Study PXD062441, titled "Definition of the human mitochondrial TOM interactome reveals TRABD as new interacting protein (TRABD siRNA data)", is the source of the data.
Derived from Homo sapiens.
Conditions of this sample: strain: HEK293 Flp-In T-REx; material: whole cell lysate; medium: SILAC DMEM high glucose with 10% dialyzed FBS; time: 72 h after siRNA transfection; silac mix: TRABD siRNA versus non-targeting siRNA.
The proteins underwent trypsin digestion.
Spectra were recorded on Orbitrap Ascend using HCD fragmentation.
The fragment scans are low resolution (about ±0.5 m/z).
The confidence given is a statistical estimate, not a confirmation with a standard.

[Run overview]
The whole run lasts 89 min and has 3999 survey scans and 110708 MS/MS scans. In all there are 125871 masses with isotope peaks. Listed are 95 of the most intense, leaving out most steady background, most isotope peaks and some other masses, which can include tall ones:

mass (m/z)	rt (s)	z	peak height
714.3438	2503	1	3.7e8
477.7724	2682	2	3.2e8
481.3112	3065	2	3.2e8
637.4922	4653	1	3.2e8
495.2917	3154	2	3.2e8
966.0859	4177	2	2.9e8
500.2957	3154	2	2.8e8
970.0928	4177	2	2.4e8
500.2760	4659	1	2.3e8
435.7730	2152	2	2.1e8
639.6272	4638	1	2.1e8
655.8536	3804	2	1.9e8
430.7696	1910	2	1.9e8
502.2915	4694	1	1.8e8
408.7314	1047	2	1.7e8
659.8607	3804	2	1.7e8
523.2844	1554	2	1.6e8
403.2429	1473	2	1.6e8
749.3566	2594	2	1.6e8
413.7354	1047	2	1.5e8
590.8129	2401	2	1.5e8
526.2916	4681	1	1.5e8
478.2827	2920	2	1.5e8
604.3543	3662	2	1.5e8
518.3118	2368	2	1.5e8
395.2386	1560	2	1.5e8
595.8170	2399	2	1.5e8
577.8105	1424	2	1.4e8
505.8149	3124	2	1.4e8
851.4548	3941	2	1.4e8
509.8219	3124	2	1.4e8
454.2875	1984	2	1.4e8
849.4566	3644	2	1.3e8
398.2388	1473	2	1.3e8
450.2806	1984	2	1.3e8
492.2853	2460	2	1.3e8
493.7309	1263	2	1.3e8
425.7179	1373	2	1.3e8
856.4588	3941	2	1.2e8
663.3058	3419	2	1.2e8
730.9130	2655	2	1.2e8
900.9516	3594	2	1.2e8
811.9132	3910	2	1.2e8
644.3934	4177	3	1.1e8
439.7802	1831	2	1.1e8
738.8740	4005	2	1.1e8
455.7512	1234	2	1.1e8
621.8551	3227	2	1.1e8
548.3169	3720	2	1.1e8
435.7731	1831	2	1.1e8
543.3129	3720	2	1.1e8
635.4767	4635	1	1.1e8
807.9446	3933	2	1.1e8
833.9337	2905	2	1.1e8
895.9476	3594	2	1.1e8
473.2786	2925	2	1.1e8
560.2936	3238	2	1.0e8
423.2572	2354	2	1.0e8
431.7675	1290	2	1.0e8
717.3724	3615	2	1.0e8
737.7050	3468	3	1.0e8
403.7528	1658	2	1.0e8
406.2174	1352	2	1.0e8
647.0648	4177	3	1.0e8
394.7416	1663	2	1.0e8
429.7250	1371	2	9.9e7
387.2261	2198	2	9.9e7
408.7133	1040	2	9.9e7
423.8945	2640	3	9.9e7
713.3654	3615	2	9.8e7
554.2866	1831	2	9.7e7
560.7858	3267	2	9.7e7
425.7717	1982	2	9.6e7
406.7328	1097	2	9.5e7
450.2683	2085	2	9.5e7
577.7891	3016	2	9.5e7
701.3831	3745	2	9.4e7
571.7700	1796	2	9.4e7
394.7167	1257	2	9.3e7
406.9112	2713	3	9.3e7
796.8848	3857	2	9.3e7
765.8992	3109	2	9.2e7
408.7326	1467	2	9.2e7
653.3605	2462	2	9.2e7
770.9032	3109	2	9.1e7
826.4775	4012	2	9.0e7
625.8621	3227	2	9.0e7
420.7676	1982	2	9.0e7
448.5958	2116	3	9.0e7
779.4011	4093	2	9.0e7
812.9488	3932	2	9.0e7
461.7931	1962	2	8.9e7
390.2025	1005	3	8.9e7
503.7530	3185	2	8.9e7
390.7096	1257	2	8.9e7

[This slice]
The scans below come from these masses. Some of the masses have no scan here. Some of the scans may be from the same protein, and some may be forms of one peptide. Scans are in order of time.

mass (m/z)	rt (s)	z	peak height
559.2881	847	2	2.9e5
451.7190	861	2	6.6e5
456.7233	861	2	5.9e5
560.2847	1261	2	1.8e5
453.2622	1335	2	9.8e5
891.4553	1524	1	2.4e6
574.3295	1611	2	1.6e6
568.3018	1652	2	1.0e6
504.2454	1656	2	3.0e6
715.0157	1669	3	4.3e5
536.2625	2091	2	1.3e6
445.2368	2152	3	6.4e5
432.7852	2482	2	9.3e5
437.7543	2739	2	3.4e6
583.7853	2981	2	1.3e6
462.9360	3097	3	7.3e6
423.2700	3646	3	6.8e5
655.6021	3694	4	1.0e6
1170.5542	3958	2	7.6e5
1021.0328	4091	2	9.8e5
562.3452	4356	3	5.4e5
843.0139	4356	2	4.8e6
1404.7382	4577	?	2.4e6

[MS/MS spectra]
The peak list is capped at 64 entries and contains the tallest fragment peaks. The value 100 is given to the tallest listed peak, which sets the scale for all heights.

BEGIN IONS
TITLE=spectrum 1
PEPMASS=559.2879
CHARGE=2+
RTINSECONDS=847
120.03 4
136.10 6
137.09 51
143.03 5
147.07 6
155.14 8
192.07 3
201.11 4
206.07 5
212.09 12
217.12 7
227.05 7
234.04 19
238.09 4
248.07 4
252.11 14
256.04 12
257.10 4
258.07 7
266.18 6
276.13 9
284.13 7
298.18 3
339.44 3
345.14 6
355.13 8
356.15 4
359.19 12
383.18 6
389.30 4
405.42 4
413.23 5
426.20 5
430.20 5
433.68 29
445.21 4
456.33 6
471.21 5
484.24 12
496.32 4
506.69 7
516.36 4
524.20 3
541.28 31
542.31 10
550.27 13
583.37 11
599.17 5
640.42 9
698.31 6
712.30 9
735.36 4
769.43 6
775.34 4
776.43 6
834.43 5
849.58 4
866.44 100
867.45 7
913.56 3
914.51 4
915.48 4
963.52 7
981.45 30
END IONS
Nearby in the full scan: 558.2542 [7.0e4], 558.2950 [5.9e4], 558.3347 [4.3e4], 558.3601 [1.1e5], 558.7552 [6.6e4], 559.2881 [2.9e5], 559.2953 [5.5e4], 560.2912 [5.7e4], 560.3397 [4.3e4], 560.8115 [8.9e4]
Top hit: K(+8)DPEQEVEK(+8)
Match probability: 0.99
Lower-ranked matches: n/a
Marked peaks:
137.09  y1-H2O
155.14  y1
234.04  b2-H2O
252.11  b2
266.18  y2-H2O
284.13  y2
359.19  b6-H2O++
383.18  y3
433.68  y7++
550.27  precursor-H2O++
640.42  y5
735.36  b6
769.43  y6
834.43  b7
866.44  y7
867.45  y7 isotope
981.45  y8

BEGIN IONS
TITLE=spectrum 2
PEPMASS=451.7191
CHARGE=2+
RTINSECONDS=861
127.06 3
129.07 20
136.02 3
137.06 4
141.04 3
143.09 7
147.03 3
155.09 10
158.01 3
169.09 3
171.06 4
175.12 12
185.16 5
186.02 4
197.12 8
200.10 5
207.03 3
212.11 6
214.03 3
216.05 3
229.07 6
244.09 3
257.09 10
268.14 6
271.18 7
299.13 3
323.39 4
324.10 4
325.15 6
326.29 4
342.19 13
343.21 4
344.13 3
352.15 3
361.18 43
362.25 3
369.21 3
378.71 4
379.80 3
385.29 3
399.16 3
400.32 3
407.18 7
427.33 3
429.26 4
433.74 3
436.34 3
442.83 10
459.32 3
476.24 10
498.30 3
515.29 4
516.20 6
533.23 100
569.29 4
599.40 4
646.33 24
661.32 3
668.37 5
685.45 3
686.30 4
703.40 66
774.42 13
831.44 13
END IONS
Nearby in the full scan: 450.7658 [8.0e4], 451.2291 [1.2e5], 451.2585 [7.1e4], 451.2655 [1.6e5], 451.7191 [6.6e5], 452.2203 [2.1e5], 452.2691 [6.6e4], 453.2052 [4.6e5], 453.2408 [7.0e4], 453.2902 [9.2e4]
Top hit: AGAGLGDGER
Match probability: 0.99
Lower-ranked matches: n/a
Marked peaks:
129.07  b2
175.12  y1
200.10  b3
229.07  a4
257.09  b4
342.19  a5
361.18  y3
362.25  y3 isotope
427.33  b6
442.83  precursor-H2O++
476.24  y4
515.29  y5-H2O
516.20  y5-NH3
533.23  y5
599.40  b8
646.33  y6
686.30  y7-NH3
703.40  y7
774.42  y8
831.44  y9

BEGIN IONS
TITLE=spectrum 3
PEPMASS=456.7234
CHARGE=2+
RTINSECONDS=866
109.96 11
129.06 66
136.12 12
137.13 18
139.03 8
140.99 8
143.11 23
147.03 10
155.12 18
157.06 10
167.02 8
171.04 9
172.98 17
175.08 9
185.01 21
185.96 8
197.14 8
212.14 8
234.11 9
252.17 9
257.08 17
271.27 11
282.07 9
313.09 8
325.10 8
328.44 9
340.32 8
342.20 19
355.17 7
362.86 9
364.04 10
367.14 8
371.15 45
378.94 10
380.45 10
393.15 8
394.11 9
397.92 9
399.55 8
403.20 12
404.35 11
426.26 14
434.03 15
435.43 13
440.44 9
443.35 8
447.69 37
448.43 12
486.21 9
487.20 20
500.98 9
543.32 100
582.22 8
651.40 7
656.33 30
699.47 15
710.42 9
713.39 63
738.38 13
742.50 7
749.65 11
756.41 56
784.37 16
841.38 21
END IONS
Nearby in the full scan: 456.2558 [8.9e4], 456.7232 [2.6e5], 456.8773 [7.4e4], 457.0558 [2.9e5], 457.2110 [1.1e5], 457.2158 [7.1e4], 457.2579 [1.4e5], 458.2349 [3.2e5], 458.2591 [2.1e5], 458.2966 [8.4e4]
Against scan 2, the neutral mass is about 10.01 Da heavier. Recurring here: that scan's b2 and b4. Moved by the same mass: that scan's y1 to 185.01, y3 to 371.15, y4 to 486.21, y5 to 543.32, y6 to 656.33.
Top hit: AGAGLGDGER(+10)
Match probability: 0.99
Lower-ranked matches: n/a
Marked peaks:
129.06  b2
185.01  y1
257.08  b4
371.15  y3
393.15  y8++
447.69  precursor-H2O++
486.21  y4
543.32  y5
582.22  b8-NH3
656.33  y6
713.39  y7
784.37  y8
841.38  y9

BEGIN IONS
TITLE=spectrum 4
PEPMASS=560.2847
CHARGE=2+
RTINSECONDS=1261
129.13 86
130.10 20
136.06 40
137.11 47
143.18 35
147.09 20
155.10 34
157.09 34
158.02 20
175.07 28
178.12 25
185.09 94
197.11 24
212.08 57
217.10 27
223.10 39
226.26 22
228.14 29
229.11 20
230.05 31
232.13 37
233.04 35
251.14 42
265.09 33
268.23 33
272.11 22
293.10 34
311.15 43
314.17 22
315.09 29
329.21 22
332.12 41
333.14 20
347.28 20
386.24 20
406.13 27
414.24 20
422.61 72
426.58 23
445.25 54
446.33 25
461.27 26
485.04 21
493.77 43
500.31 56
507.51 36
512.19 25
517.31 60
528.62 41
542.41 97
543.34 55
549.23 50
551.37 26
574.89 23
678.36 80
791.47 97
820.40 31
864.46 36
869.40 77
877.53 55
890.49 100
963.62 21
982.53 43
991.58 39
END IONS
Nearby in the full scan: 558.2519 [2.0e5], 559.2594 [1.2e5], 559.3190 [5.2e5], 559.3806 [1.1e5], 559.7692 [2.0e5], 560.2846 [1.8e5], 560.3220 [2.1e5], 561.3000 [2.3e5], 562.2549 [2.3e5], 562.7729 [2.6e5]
Top hit: (cam)-ATVLESEGTR
Match probability: 0.85
Lower-ranked matches: n/a
Marked peaks:
129.13  b1
175.07  y1
230.05  b2
329.21  b3
414.24  a4
549.23  y5
551.37  precursor-H2O++
678.36  y6
791.47  y7
890.49  y8
991.58  y9

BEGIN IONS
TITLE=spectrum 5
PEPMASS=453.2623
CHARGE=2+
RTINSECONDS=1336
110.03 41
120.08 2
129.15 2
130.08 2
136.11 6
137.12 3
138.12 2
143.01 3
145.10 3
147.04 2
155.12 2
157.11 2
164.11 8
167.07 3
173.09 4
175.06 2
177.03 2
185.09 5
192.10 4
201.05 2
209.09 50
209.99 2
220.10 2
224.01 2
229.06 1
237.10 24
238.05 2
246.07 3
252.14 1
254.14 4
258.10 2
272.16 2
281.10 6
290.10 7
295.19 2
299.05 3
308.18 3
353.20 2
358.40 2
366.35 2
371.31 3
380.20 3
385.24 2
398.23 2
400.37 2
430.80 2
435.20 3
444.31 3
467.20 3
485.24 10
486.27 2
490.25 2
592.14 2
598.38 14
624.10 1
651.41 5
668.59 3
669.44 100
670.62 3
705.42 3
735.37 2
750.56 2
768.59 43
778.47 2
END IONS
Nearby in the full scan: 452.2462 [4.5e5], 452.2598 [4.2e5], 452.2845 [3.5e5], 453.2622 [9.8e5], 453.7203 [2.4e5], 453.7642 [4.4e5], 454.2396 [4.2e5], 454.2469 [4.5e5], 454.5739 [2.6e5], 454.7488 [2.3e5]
Top hit: HVALSVGGR(+10)
Match probability: 0.99
Lower-ranked matches: n/a
Marked peaks:
167.07  y1-H2O
185.09  y1
209.09  a2
237.10  b2
281.10  y3-H2O
290.10  b3-H2O
299.05  y3
308.18  b3
380.20  y4-H2O
398.23  y4
444.31  precursor-H2O++
467.20  y5-H2O
485.24  y5
486.27  y5 isotope
598.38  y6
651.41  y7-H2O
669.44  y7
670.62  y7 isotope
768.59  y8

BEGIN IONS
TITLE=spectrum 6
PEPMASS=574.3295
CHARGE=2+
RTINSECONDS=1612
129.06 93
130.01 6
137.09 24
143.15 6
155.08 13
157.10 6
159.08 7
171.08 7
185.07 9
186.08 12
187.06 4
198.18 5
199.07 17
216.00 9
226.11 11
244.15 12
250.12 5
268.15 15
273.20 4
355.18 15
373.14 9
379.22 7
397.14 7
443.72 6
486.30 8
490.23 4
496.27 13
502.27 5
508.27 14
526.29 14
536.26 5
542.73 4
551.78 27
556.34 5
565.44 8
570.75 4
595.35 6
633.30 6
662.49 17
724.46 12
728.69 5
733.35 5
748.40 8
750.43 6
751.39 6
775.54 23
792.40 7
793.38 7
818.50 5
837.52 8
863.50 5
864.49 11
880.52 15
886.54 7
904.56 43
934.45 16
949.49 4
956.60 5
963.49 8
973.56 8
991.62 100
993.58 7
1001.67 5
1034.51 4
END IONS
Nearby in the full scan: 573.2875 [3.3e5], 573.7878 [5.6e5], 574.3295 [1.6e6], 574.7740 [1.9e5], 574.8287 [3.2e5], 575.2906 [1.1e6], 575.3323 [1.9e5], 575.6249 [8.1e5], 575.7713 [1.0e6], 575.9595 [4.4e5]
Top hit: RSRHGPGRPK
Match probability: 0.95
Lower-ranked matches: n/a
Marked peaks:
129.06  a1
226.11  b2-H2O or y2-H2O
244.15  y2 or b2
496.27  y9++
565.44  precursor-H2O++
748.40  y7 or b7
904.56  y8
991.62  y9
1001.67  b9

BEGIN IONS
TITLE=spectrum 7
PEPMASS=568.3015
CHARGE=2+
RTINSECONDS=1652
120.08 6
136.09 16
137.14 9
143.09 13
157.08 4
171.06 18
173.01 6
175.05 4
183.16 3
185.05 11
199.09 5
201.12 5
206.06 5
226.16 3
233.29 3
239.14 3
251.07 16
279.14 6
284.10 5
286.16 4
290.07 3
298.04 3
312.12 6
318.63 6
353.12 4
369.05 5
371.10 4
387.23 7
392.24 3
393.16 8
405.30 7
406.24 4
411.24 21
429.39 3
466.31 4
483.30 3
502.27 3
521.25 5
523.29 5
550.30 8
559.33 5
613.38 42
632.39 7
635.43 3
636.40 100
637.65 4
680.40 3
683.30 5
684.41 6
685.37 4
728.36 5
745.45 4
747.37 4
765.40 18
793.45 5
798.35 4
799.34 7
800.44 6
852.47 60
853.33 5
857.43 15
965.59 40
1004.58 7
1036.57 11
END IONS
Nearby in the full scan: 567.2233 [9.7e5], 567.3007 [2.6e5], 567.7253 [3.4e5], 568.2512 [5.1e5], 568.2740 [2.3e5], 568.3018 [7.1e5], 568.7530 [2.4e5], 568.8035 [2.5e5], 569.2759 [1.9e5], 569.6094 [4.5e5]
Top hit: VALSEPQPER(+10)
Match probability: 0.99
Lower-ranked matches: n/a
Marked peaks:
143.09  a2
171.06  b2
185.05  y1
393.16  y3-H2O
411.24  y3
521.25  y4-H2O
559.33  precursor-H2O++
636.40  y5
747.37  y6-H2O
765.40  y6
852.47  y7
853.33  y7 isotope
965.59  y8
1036.57  y9

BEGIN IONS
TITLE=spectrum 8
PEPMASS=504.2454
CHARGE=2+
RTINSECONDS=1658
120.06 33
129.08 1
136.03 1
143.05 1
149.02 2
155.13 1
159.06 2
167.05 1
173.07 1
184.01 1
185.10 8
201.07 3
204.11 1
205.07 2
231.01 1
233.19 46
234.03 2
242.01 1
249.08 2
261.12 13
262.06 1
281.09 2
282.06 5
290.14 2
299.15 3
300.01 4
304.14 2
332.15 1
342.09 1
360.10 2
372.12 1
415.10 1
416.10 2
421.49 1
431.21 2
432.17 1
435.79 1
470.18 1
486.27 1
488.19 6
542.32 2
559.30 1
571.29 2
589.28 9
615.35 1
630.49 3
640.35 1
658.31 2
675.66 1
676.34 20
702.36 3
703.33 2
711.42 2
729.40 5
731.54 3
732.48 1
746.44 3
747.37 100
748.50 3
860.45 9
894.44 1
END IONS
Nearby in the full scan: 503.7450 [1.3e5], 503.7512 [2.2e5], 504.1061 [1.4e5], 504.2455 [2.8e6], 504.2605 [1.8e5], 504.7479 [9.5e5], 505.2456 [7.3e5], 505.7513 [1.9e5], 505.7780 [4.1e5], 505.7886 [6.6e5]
Top hit: FIASTGMDR(+10)
Match probability: 0.99
Lower-ranked matches: n/a
Marked peaks:
185.10  y1
233.19  a2
261.12  b2
488.19  y4
589.28  y5
676.34  y6
729.40  y7-H2O
747.37  y7
748.50  y7 isotope
860.45  y8

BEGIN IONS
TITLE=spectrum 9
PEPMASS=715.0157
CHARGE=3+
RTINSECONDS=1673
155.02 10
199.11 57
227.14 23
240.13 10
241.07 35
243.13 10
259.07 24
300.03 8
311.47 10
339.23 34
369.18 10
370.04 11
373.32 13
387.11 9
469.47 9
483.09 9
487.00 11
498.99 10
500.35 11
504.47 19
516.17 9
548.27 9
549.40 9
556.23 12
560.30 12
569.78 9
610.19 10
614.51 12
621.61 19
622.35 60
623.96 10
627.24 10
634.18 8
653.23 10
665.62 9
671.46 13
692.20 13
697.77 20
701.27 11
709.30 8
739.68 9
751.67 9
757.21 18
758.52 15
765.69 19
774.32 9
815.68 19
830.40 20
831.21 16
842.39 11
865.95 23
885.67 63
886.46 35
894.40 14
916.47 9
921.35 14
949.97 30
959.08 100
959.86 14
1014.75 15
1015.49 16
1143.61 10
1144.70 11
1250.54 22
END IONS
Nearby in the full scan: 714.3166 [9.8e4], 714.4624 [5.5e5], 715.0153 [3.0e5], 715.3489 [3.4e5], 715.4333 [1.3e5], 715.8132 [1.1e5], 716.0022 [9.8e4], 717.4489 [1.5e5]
Top hit: ILEQEEEEEQAGK(+8)PGEPSK(+8)
Match probability: 0.99
Lower-ranked matches: n/a
Marked peaks:
155.02  y1
199.11  a2
227.14  b2
339.23  y3
622.35  y6
701.27  y13++
709.30  precursor-H2O+++
758.52  y7
830.40  y15++
885.67  y16-H2O++
949.97  y17-H2O++
959.08  y17++
1014.75  y10
1015.49  y18++
1143.61  y11

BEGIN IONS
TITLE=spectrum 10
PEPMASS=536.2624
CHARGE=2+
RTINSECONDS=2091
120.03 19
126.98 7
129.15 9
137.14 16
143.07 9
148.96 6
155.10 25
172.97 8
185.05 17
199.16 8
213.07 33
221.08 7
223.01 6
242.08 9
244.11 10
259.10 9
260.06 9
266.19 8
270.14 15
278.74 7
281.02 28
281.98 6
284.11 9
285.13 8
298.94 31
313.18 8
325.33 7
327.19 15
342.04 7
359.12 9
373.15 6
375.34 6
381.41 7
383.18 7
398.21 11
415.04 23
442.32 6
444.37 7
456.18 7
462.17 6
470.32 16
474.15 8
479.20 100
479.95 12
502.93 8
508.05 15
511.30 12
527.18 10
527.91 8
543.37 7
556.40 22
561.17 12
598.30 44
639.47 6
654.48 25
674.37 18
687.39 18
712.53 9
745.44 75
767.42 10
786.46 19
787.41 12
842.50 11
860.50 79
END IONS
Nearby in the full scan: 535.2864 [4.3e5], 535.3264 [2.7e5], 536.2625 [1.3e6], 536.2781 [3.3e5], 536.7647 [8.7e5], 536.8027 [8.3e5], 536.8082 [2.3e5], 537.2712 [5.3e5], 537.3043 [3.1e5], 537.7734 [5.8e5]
Top hit: GGPDFSNLEK(+8)
Match probability: 0.98
Lower-ranked matches: n/a
Marked peaks:
120.03  F immonium
137.14  y1-H2O
155.10  y1
266.19  y2-H2O
284.11  y2
327.19  b4
373.15  y6++
456.18  b5-H2O
474.15  b5
479.20  y8++
508.05  y9++
511.30  y4
527.18  precursor-H2O++
543.37  b6-H2O
561.17  b6
598.30  y5
745.44  y6
860.50  y7

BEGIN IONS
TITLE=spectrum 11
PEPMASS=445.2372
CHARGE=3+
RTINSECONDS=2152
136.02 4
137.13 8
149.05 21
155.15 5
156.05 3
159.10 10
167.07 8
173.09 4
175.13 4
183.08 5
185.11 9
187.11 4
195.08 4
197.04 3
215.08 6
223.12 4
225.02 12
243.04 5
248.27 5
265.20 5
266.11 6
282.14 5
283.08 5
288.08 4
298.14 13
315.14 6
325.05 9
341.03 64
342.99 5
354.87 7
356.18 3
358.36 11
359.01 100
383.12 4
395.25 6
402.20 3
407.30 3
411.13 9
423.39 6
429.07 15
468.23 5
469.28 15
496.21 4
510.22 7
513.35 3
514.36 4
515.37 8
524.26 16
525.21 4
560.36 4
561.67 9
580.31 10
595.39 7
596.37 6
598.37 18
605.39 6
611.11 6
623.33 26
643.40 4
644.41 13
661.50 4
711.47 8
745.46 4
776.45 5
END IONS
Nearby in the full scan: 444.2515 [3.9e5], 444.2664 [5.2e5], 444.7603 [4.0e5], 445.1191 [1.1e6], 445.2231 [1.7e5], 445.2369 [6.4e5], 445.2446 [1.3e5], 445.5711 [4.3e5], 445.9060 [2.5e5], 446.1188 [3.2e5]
Top hit: ISHGEVLEWQK(+8)
Match probability: 0.99
Lower-ranked matches: n/a
Marked peaks:
137.13  y1-H2O
155.15  y1
159.10  W immonium
173.09  a2
183.08  b2-H2O
265.20  y2-H2O
356.18  y5++
395.25  b4
469.28  y3
524.26  b5
525.21  b5 isotope
580.31  y4-H2O
598.37  y4
623.33  b6
711.47  y5

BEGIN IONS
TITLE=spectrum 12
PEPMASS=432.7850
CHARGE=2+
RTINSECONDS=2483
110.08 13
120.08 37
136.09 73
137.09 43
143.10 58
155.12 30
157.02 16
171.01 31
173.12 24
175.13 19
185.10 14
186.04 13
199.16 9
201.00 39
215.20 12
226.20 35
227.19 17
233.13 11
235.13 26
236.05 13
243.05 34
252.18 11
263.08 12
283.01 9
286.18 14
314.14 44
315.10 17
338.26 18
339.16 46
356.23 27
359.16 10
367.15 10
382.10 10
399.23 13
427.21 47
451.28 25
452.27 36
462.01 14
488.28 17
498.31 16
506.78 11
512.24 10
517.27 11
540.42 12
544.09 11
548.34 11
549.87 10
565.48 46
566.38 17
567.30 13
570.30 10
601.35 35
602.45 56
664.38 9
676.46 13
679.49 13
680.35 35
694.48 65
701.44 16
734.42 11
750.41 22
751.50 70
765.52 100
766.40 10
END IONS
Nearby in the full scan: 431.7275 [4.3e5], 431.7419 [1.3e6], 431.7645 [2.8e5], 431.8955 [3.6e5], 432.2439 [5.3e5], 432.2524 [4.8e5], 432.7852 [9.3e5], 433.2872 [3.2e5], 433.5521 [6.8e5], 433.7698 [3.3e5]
Top hit: VAELLLAK(+8)
Match probability: 0.99
Lower-ranked matches: n/a
Marked peaks:
143.10  a2
155.12  y1
171.01  b2
226.20  y2
339.16  y3
452.27  y4
565.48  y5
566.38  y5 isotope
676.46  y6-H2O
694.48  y6
765.52  y7
766.40  y7 isotope

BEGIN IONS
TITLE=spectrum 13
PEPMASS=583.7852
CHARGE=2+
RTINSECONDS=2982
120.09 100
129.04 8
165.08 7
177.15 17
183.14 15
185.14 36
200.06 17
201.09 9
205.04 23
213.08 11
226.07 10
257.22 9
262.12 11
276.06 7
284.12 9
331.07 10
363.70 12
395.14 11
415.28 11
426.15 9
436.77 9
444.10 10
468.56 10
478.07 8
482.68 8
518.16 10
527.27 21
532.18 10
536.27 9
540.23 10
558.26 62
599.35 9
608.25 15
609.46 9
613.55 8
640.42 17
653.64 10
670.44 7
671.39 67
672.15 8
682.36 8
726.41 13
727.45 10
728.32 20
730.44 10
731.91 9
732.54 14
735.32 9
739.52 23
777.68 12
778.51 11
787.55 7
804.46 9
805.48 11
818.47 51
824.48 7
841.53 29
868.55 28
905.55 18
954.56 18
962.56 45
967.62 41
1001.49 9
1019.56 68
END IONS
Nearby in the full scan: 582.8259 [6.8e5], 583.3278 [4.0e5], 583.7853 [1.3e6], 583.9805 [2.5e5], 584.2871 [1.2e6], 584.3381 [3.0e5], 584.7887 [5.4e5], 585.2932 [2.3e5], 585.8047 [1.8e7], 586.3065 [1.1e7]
Top hit: FGGSFLNC(cam)VR(+10)
Match probability: 0.99
Lower-ranked matches: n/a
Marked peaks:
177.15  a2
185.14  y1
205.04  b2
262.12  b3
284.12  y2
540.23  y4-H2O
558.26  y4
671.39  y5
818.47  y6
905.55  y7
962.56  y8
1001.49  y9-H2O
1019.56  y9

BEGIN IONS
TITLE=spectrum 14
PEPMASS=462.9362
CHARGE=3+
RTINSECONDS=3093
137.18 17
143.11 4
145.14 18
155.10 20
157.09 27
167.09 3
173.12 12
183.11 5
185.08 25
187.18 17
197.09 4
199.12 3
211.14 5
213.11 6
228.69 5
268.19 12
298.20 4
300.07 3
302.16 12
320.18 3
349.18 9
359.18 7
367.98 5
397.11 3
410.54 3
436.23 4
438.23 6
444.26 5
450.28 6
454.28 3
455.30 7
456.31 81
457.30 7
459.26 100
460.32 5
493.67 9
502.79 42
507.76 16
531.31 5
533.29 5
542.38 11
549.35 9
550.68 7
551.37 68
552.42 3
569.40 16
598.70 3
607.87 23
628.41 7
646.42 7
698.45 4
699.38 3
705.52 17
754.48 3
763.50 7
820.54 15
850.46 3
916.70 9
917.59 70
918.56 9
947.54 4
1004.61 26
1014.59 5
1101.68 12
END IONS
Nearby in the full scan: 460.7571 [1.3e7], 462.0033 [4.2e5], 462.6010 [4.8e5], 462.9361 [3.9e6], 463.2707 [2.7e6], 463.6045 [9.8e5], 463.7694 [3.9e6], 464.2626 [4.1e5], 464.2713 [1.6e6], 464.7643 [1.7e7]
Top hit: RAGSQKLWSVVR
Match probability: 0.80
Lower-ranked matches: n/a
Marked peaks:
143.11  b3++
157.09  y1-H2O
211.14  b2-NH3
268.19  b3-NH3
444.26  y7++
507.76  b9++
551.37  y9++
646.42  y5
1014.59  b9

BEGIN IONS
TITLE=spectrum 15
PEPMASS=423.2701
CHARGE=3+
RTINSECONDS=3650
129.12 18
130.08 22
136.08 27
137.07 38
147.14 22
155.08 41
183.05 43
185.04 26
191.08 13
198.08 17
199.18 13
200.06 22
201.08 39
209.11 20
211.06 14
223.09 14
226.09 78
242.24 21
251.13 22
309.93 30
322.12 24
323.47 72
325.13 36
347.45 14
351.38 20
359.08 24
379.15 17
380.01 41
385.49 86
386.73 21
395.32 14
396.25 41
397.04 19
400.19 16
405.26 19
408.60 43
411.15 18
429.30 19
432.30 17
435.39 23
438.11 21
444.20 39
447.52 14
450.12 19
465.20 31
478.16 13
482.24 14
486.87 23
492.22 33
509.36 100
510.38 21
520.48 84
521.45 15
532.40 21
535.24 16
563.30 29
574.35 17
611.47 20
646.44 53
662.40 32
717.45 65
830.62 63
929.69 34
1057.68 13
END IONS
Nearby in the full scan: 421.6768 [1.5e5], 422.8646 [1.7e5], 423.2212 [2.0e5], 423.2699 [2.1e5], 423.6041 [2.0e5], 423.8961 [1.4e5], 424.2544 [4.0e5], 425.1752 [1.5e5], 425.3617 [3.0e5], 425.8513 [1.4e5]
Top hit: LPQVLAHLGALK(+8)
Match probability: 0.99
Lower-ranked matches: n/a
Marked peaks:
137.07  y1-H2O
155.08  y1
183.05  a2
396.25  y4
465.20  b9++ or y9++
509.36  y5
510.38  y5 isotope
646.44  y6
717.45  y7
830.62  y8
929.69  y9
1057.68  y10

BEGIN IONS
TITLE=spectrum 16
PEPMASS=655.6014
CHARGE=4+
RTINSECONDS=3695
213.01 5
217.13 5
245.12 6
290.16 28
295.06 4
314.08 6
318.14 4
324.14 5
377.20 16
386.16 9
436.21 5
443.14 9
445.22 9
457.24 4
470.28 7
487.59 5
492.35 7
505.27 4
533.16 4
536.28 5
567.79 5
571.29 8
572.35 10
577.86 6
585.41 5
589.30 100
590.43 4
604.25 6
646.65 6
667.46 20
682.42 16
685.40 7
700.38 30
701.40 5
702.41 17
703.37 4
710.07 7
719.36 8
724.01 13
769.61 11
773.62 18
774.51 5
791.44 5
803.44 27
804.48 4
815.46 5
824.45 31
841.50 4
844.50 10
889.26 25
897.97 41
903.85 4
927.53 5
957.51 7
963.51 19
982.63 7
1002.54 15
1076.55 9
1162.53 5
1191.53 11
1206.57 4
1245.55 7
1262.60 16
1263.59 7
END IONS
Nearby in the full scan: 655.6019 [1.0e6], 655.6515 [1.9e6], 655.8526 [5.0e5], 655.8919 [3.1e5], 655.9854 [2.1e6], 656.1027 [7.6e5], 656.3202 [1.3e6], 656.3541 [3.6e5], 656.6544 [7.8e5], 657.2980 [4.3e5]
Top hit: K(+8)VTSVVFHPSQDLVFSASPDATIR(+10)
Match probability: 0.90
Lower-ranked matches: n/a
Marked peaks:
470.28  y4
585.41  y5
667.46  b12++
682.42  y6
724.01  b13++
769.61  y7 or b7
773.62  b14++
927.53  y9

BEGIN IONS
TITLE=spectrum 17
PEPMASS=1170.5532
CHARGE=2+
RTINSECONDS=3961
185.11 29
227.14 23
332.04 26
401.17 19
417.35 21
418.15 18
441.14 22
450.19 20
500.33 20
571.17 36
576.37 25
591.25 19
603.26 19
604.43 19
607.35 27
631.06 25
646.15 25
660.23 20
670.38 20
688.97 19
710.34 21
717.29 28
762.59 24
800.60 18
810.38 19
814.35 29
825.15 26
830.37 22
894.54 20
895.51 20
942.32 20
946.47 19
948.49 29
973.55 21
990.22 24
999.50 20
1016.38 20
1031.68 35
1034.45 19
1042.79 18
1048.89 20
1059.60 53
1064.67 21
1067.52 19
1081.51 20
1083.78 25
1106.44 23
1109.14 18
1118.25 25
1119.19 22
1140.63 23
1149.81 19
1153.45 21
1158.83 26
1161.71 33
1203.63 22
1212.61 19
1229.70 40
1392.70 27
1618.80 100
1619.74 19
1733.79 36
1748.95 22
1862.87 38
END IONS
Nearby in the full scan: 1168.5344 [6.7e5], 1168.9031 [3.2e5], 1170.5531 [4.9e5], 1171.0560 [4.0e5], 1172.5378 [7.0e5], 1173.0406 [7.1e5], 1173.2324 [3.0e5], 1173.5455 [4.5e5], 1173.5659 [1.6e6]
Top hit: ASYGVEDPEYAVTQLAQTTMR(+10)
Match probability: 0.99
Lower-ranked matches: n/a
Marked peaks:
185.11  y1
417.35  y3
450.19  a5
500.33  y4-H2O
607.35  b6
646.15  y5
717.29  y6
830.37  y7
948.49  b9
1059.60  y9
1140.63  y10-H2O
1158.83  y10
1161.71  precursor-H2O++
1212.61  y11-NH3
1229.70  y11
1392.70  y12
1618.80  y14
1619.74  y14 isotope
1733.79  y15
1862.87  y16

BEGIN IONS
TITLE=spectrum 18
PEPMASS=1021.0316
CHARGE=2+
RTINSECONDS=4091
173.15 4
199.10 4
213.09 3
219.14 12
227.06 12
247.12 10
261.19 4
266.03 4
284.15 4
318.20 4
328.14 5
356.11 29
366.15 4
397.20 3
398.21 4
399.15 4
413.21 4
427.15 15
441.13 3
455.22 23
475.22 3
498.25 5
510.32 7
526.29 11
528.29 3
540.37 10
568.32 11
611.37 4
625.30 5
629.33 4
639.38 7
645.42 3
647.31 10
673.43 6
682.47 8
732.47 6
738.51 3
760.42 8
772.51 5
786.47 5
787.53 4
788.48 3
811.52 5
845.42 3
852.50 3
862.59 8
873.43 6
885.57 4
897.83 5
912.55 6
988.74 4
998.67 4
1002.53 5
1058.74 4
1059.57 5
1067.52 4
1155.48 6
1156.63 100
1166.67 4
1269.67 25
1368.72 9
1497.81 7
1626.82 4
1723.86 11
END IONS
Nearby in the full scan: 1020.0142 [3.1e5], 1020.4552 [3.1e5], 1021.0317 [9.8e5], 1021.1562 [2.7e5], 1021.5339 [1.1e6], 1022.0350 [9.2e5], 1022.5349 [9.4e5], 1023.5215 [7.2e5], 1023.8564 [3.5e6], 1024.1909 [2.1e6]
Top hit: FVAPEEVLPFTEGDILEK(+8)
Match probability: 0.99
Lower-ranked matches: n/a
Marked peaks:
219.14  a2
247.12  b2
284.15  y2
318.20  b3
398.21  b4-NH3
510.32  y4
526.29  b5-H2O
625.30  y5
645.42  a6
673.43  b6
682.47  y6
772.51  b7
811.52  y7
862.59  y15++
885.57  b8
912.55  y8
1059.57  y9
1156.63  y10
1269.67  y11
1368.72  y12
1497.81  y13
1723.86  y15

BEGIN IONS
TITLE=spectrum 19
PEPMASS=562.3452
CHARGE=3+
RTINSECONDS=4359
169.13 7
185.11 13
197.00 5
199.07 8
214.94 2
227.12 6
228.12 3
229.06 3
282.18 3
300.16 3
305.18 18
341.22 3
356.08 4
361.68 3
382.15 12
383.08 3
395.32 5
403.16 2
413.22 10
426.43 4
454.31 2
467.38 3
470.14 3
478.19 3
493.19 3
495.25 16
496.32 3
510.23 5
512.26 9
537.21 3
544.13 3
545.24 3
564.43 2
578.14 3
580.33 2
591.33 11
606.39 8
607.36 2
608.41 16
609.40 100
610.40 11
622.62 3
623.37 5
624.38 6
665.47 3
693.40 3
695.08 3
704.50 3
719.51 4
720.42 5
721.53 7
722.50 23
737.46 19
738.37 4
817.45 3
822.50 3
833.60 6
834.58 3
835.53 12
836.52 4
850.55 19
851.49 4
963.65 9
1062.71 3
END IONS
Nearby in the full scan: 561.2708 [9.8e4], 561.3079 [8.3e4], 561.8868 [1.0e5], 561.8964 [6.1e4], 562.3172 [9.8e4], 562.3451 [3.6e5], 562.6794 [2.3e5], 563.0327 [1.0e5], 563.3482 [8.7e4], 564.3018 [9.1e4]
Top hit: ILEPGLNILIPVLDR(+10)
Match probability: 0.99
Lower-ranked matches: n/a
Marked peaks:
185.11  y1
282.18  y2-H2O
300.16  y2
305.18  y5++
395.32  y3-H2O
413.22  y3
495.25  y4-NH3
496.32  y4-NH3 isotope
510.23  b5
512.26  y4
591.33  y5-H2O
609.40  y5
610.40  y5 isotope
623.37  b6
665.47  y12++
693.40  b13++
704.50  y6-H2O
722.50  y6
737.46  b7
738.37  b7 isotope
835.53  y7
836.52  y7 isotope
850.55  b8
851.49  b8 isotope
963.65  b9
1062.71  y9

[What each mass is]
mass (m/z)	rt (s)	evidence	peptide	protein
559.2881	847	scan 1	K(+8)DPEQEVEK(+8)	SRRT
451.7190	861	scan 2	AGAGLGDGER	SRRT
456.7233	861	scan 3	AGAGLGDGER(+10)	SRRT
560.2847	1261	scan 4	(cam)-ATVLESEGTR	STOML2
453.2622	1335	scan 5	HVALSVGGR(+10)	NUDCD2
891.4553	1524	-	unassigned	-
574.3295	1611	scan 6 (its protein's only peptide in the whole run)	RSRHGPGRPK	MLLT6 (rests on one peptide)
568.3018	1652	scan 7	VALSEPQPER(+10)	SRRT
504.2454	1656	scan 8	FIASTGMDR(+10)	PRPF19
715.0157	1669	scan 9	ILEQEEEEEQAGK(+8)PGEPSK(+8)	SRRT
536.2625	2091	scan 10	GGPDFSNLEK(+8)	NUDCD2
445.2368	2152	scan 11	ISHGEVLEWQK(+8)	SRRT
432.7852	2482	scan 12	VAELLLAK(+8)	QNG1
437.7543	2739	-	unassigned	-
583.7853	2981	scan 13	FGGSFLNC(cam)VR(+10)	QNG1
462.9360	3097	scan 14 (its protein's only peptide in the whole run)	RAGSQKLWSVVR (uncertain)	PHKB, if the peptide is right (rests on one peptide)
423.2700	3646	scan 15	LPQVLAHLGALK(+8)	QNG1
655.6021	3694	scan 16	K(+8)VTSVVFHPSQDLVFSASPDATIR(+10)	PRPF19
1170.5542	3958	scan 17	ASYGVEDPEYAVTQLAQTTMR(+10)	STOML2
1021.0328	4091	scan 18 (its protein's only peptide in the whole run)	FVAPEEVLPFTEGDILEK(+8)	EIF2B2 (rests on one peptide)
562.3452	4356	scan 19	ILEPGLNILIPVLDR(+10)	STOML2
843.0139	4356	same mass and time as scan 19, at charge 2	ILEPGLNILIPVLDR(+10)	STOML2
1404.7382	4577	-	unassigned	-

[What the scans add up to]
- Scans 1, 2, 3, 7, 9 and 11: 5 peptides of Serrate RNA effector molecule homolog (SRRT, Q9BXP5). These scans cover residues 267-285, 291-300, 450-459, 654-664 and 691-699 of its 876 residues.
- Scans 4, 17 and 19: 3 peptides of Stomatin-like protein 2, mitochondrial (STOML2, Q9UJZ1). These scans cover residues 58-72, 115-135 and 202-211 of its 356 residues.
- Scans 5 and 10: 2 peptides of NudC domain-containing protein 2 (NUDCD2, Q8WVJ2). These scans cover residues 51-59 and 148-157 of its 157 residues.
- Scans 8 and 16: 2 peptides of Pre-mRNA-processing factor 19 (PRPF19, Q9UMS4). These scans cover residues 266-289 and 489-497 of its 504 residues.
- Scans 12, 13 and 15: 3 peptides of Queuosine 5'-phosphate N-glycosylase/hydrolase (QNG1, Q5T6V5). These scans cover residues 31-38, 163-172 and 242-253 of its 341 residues.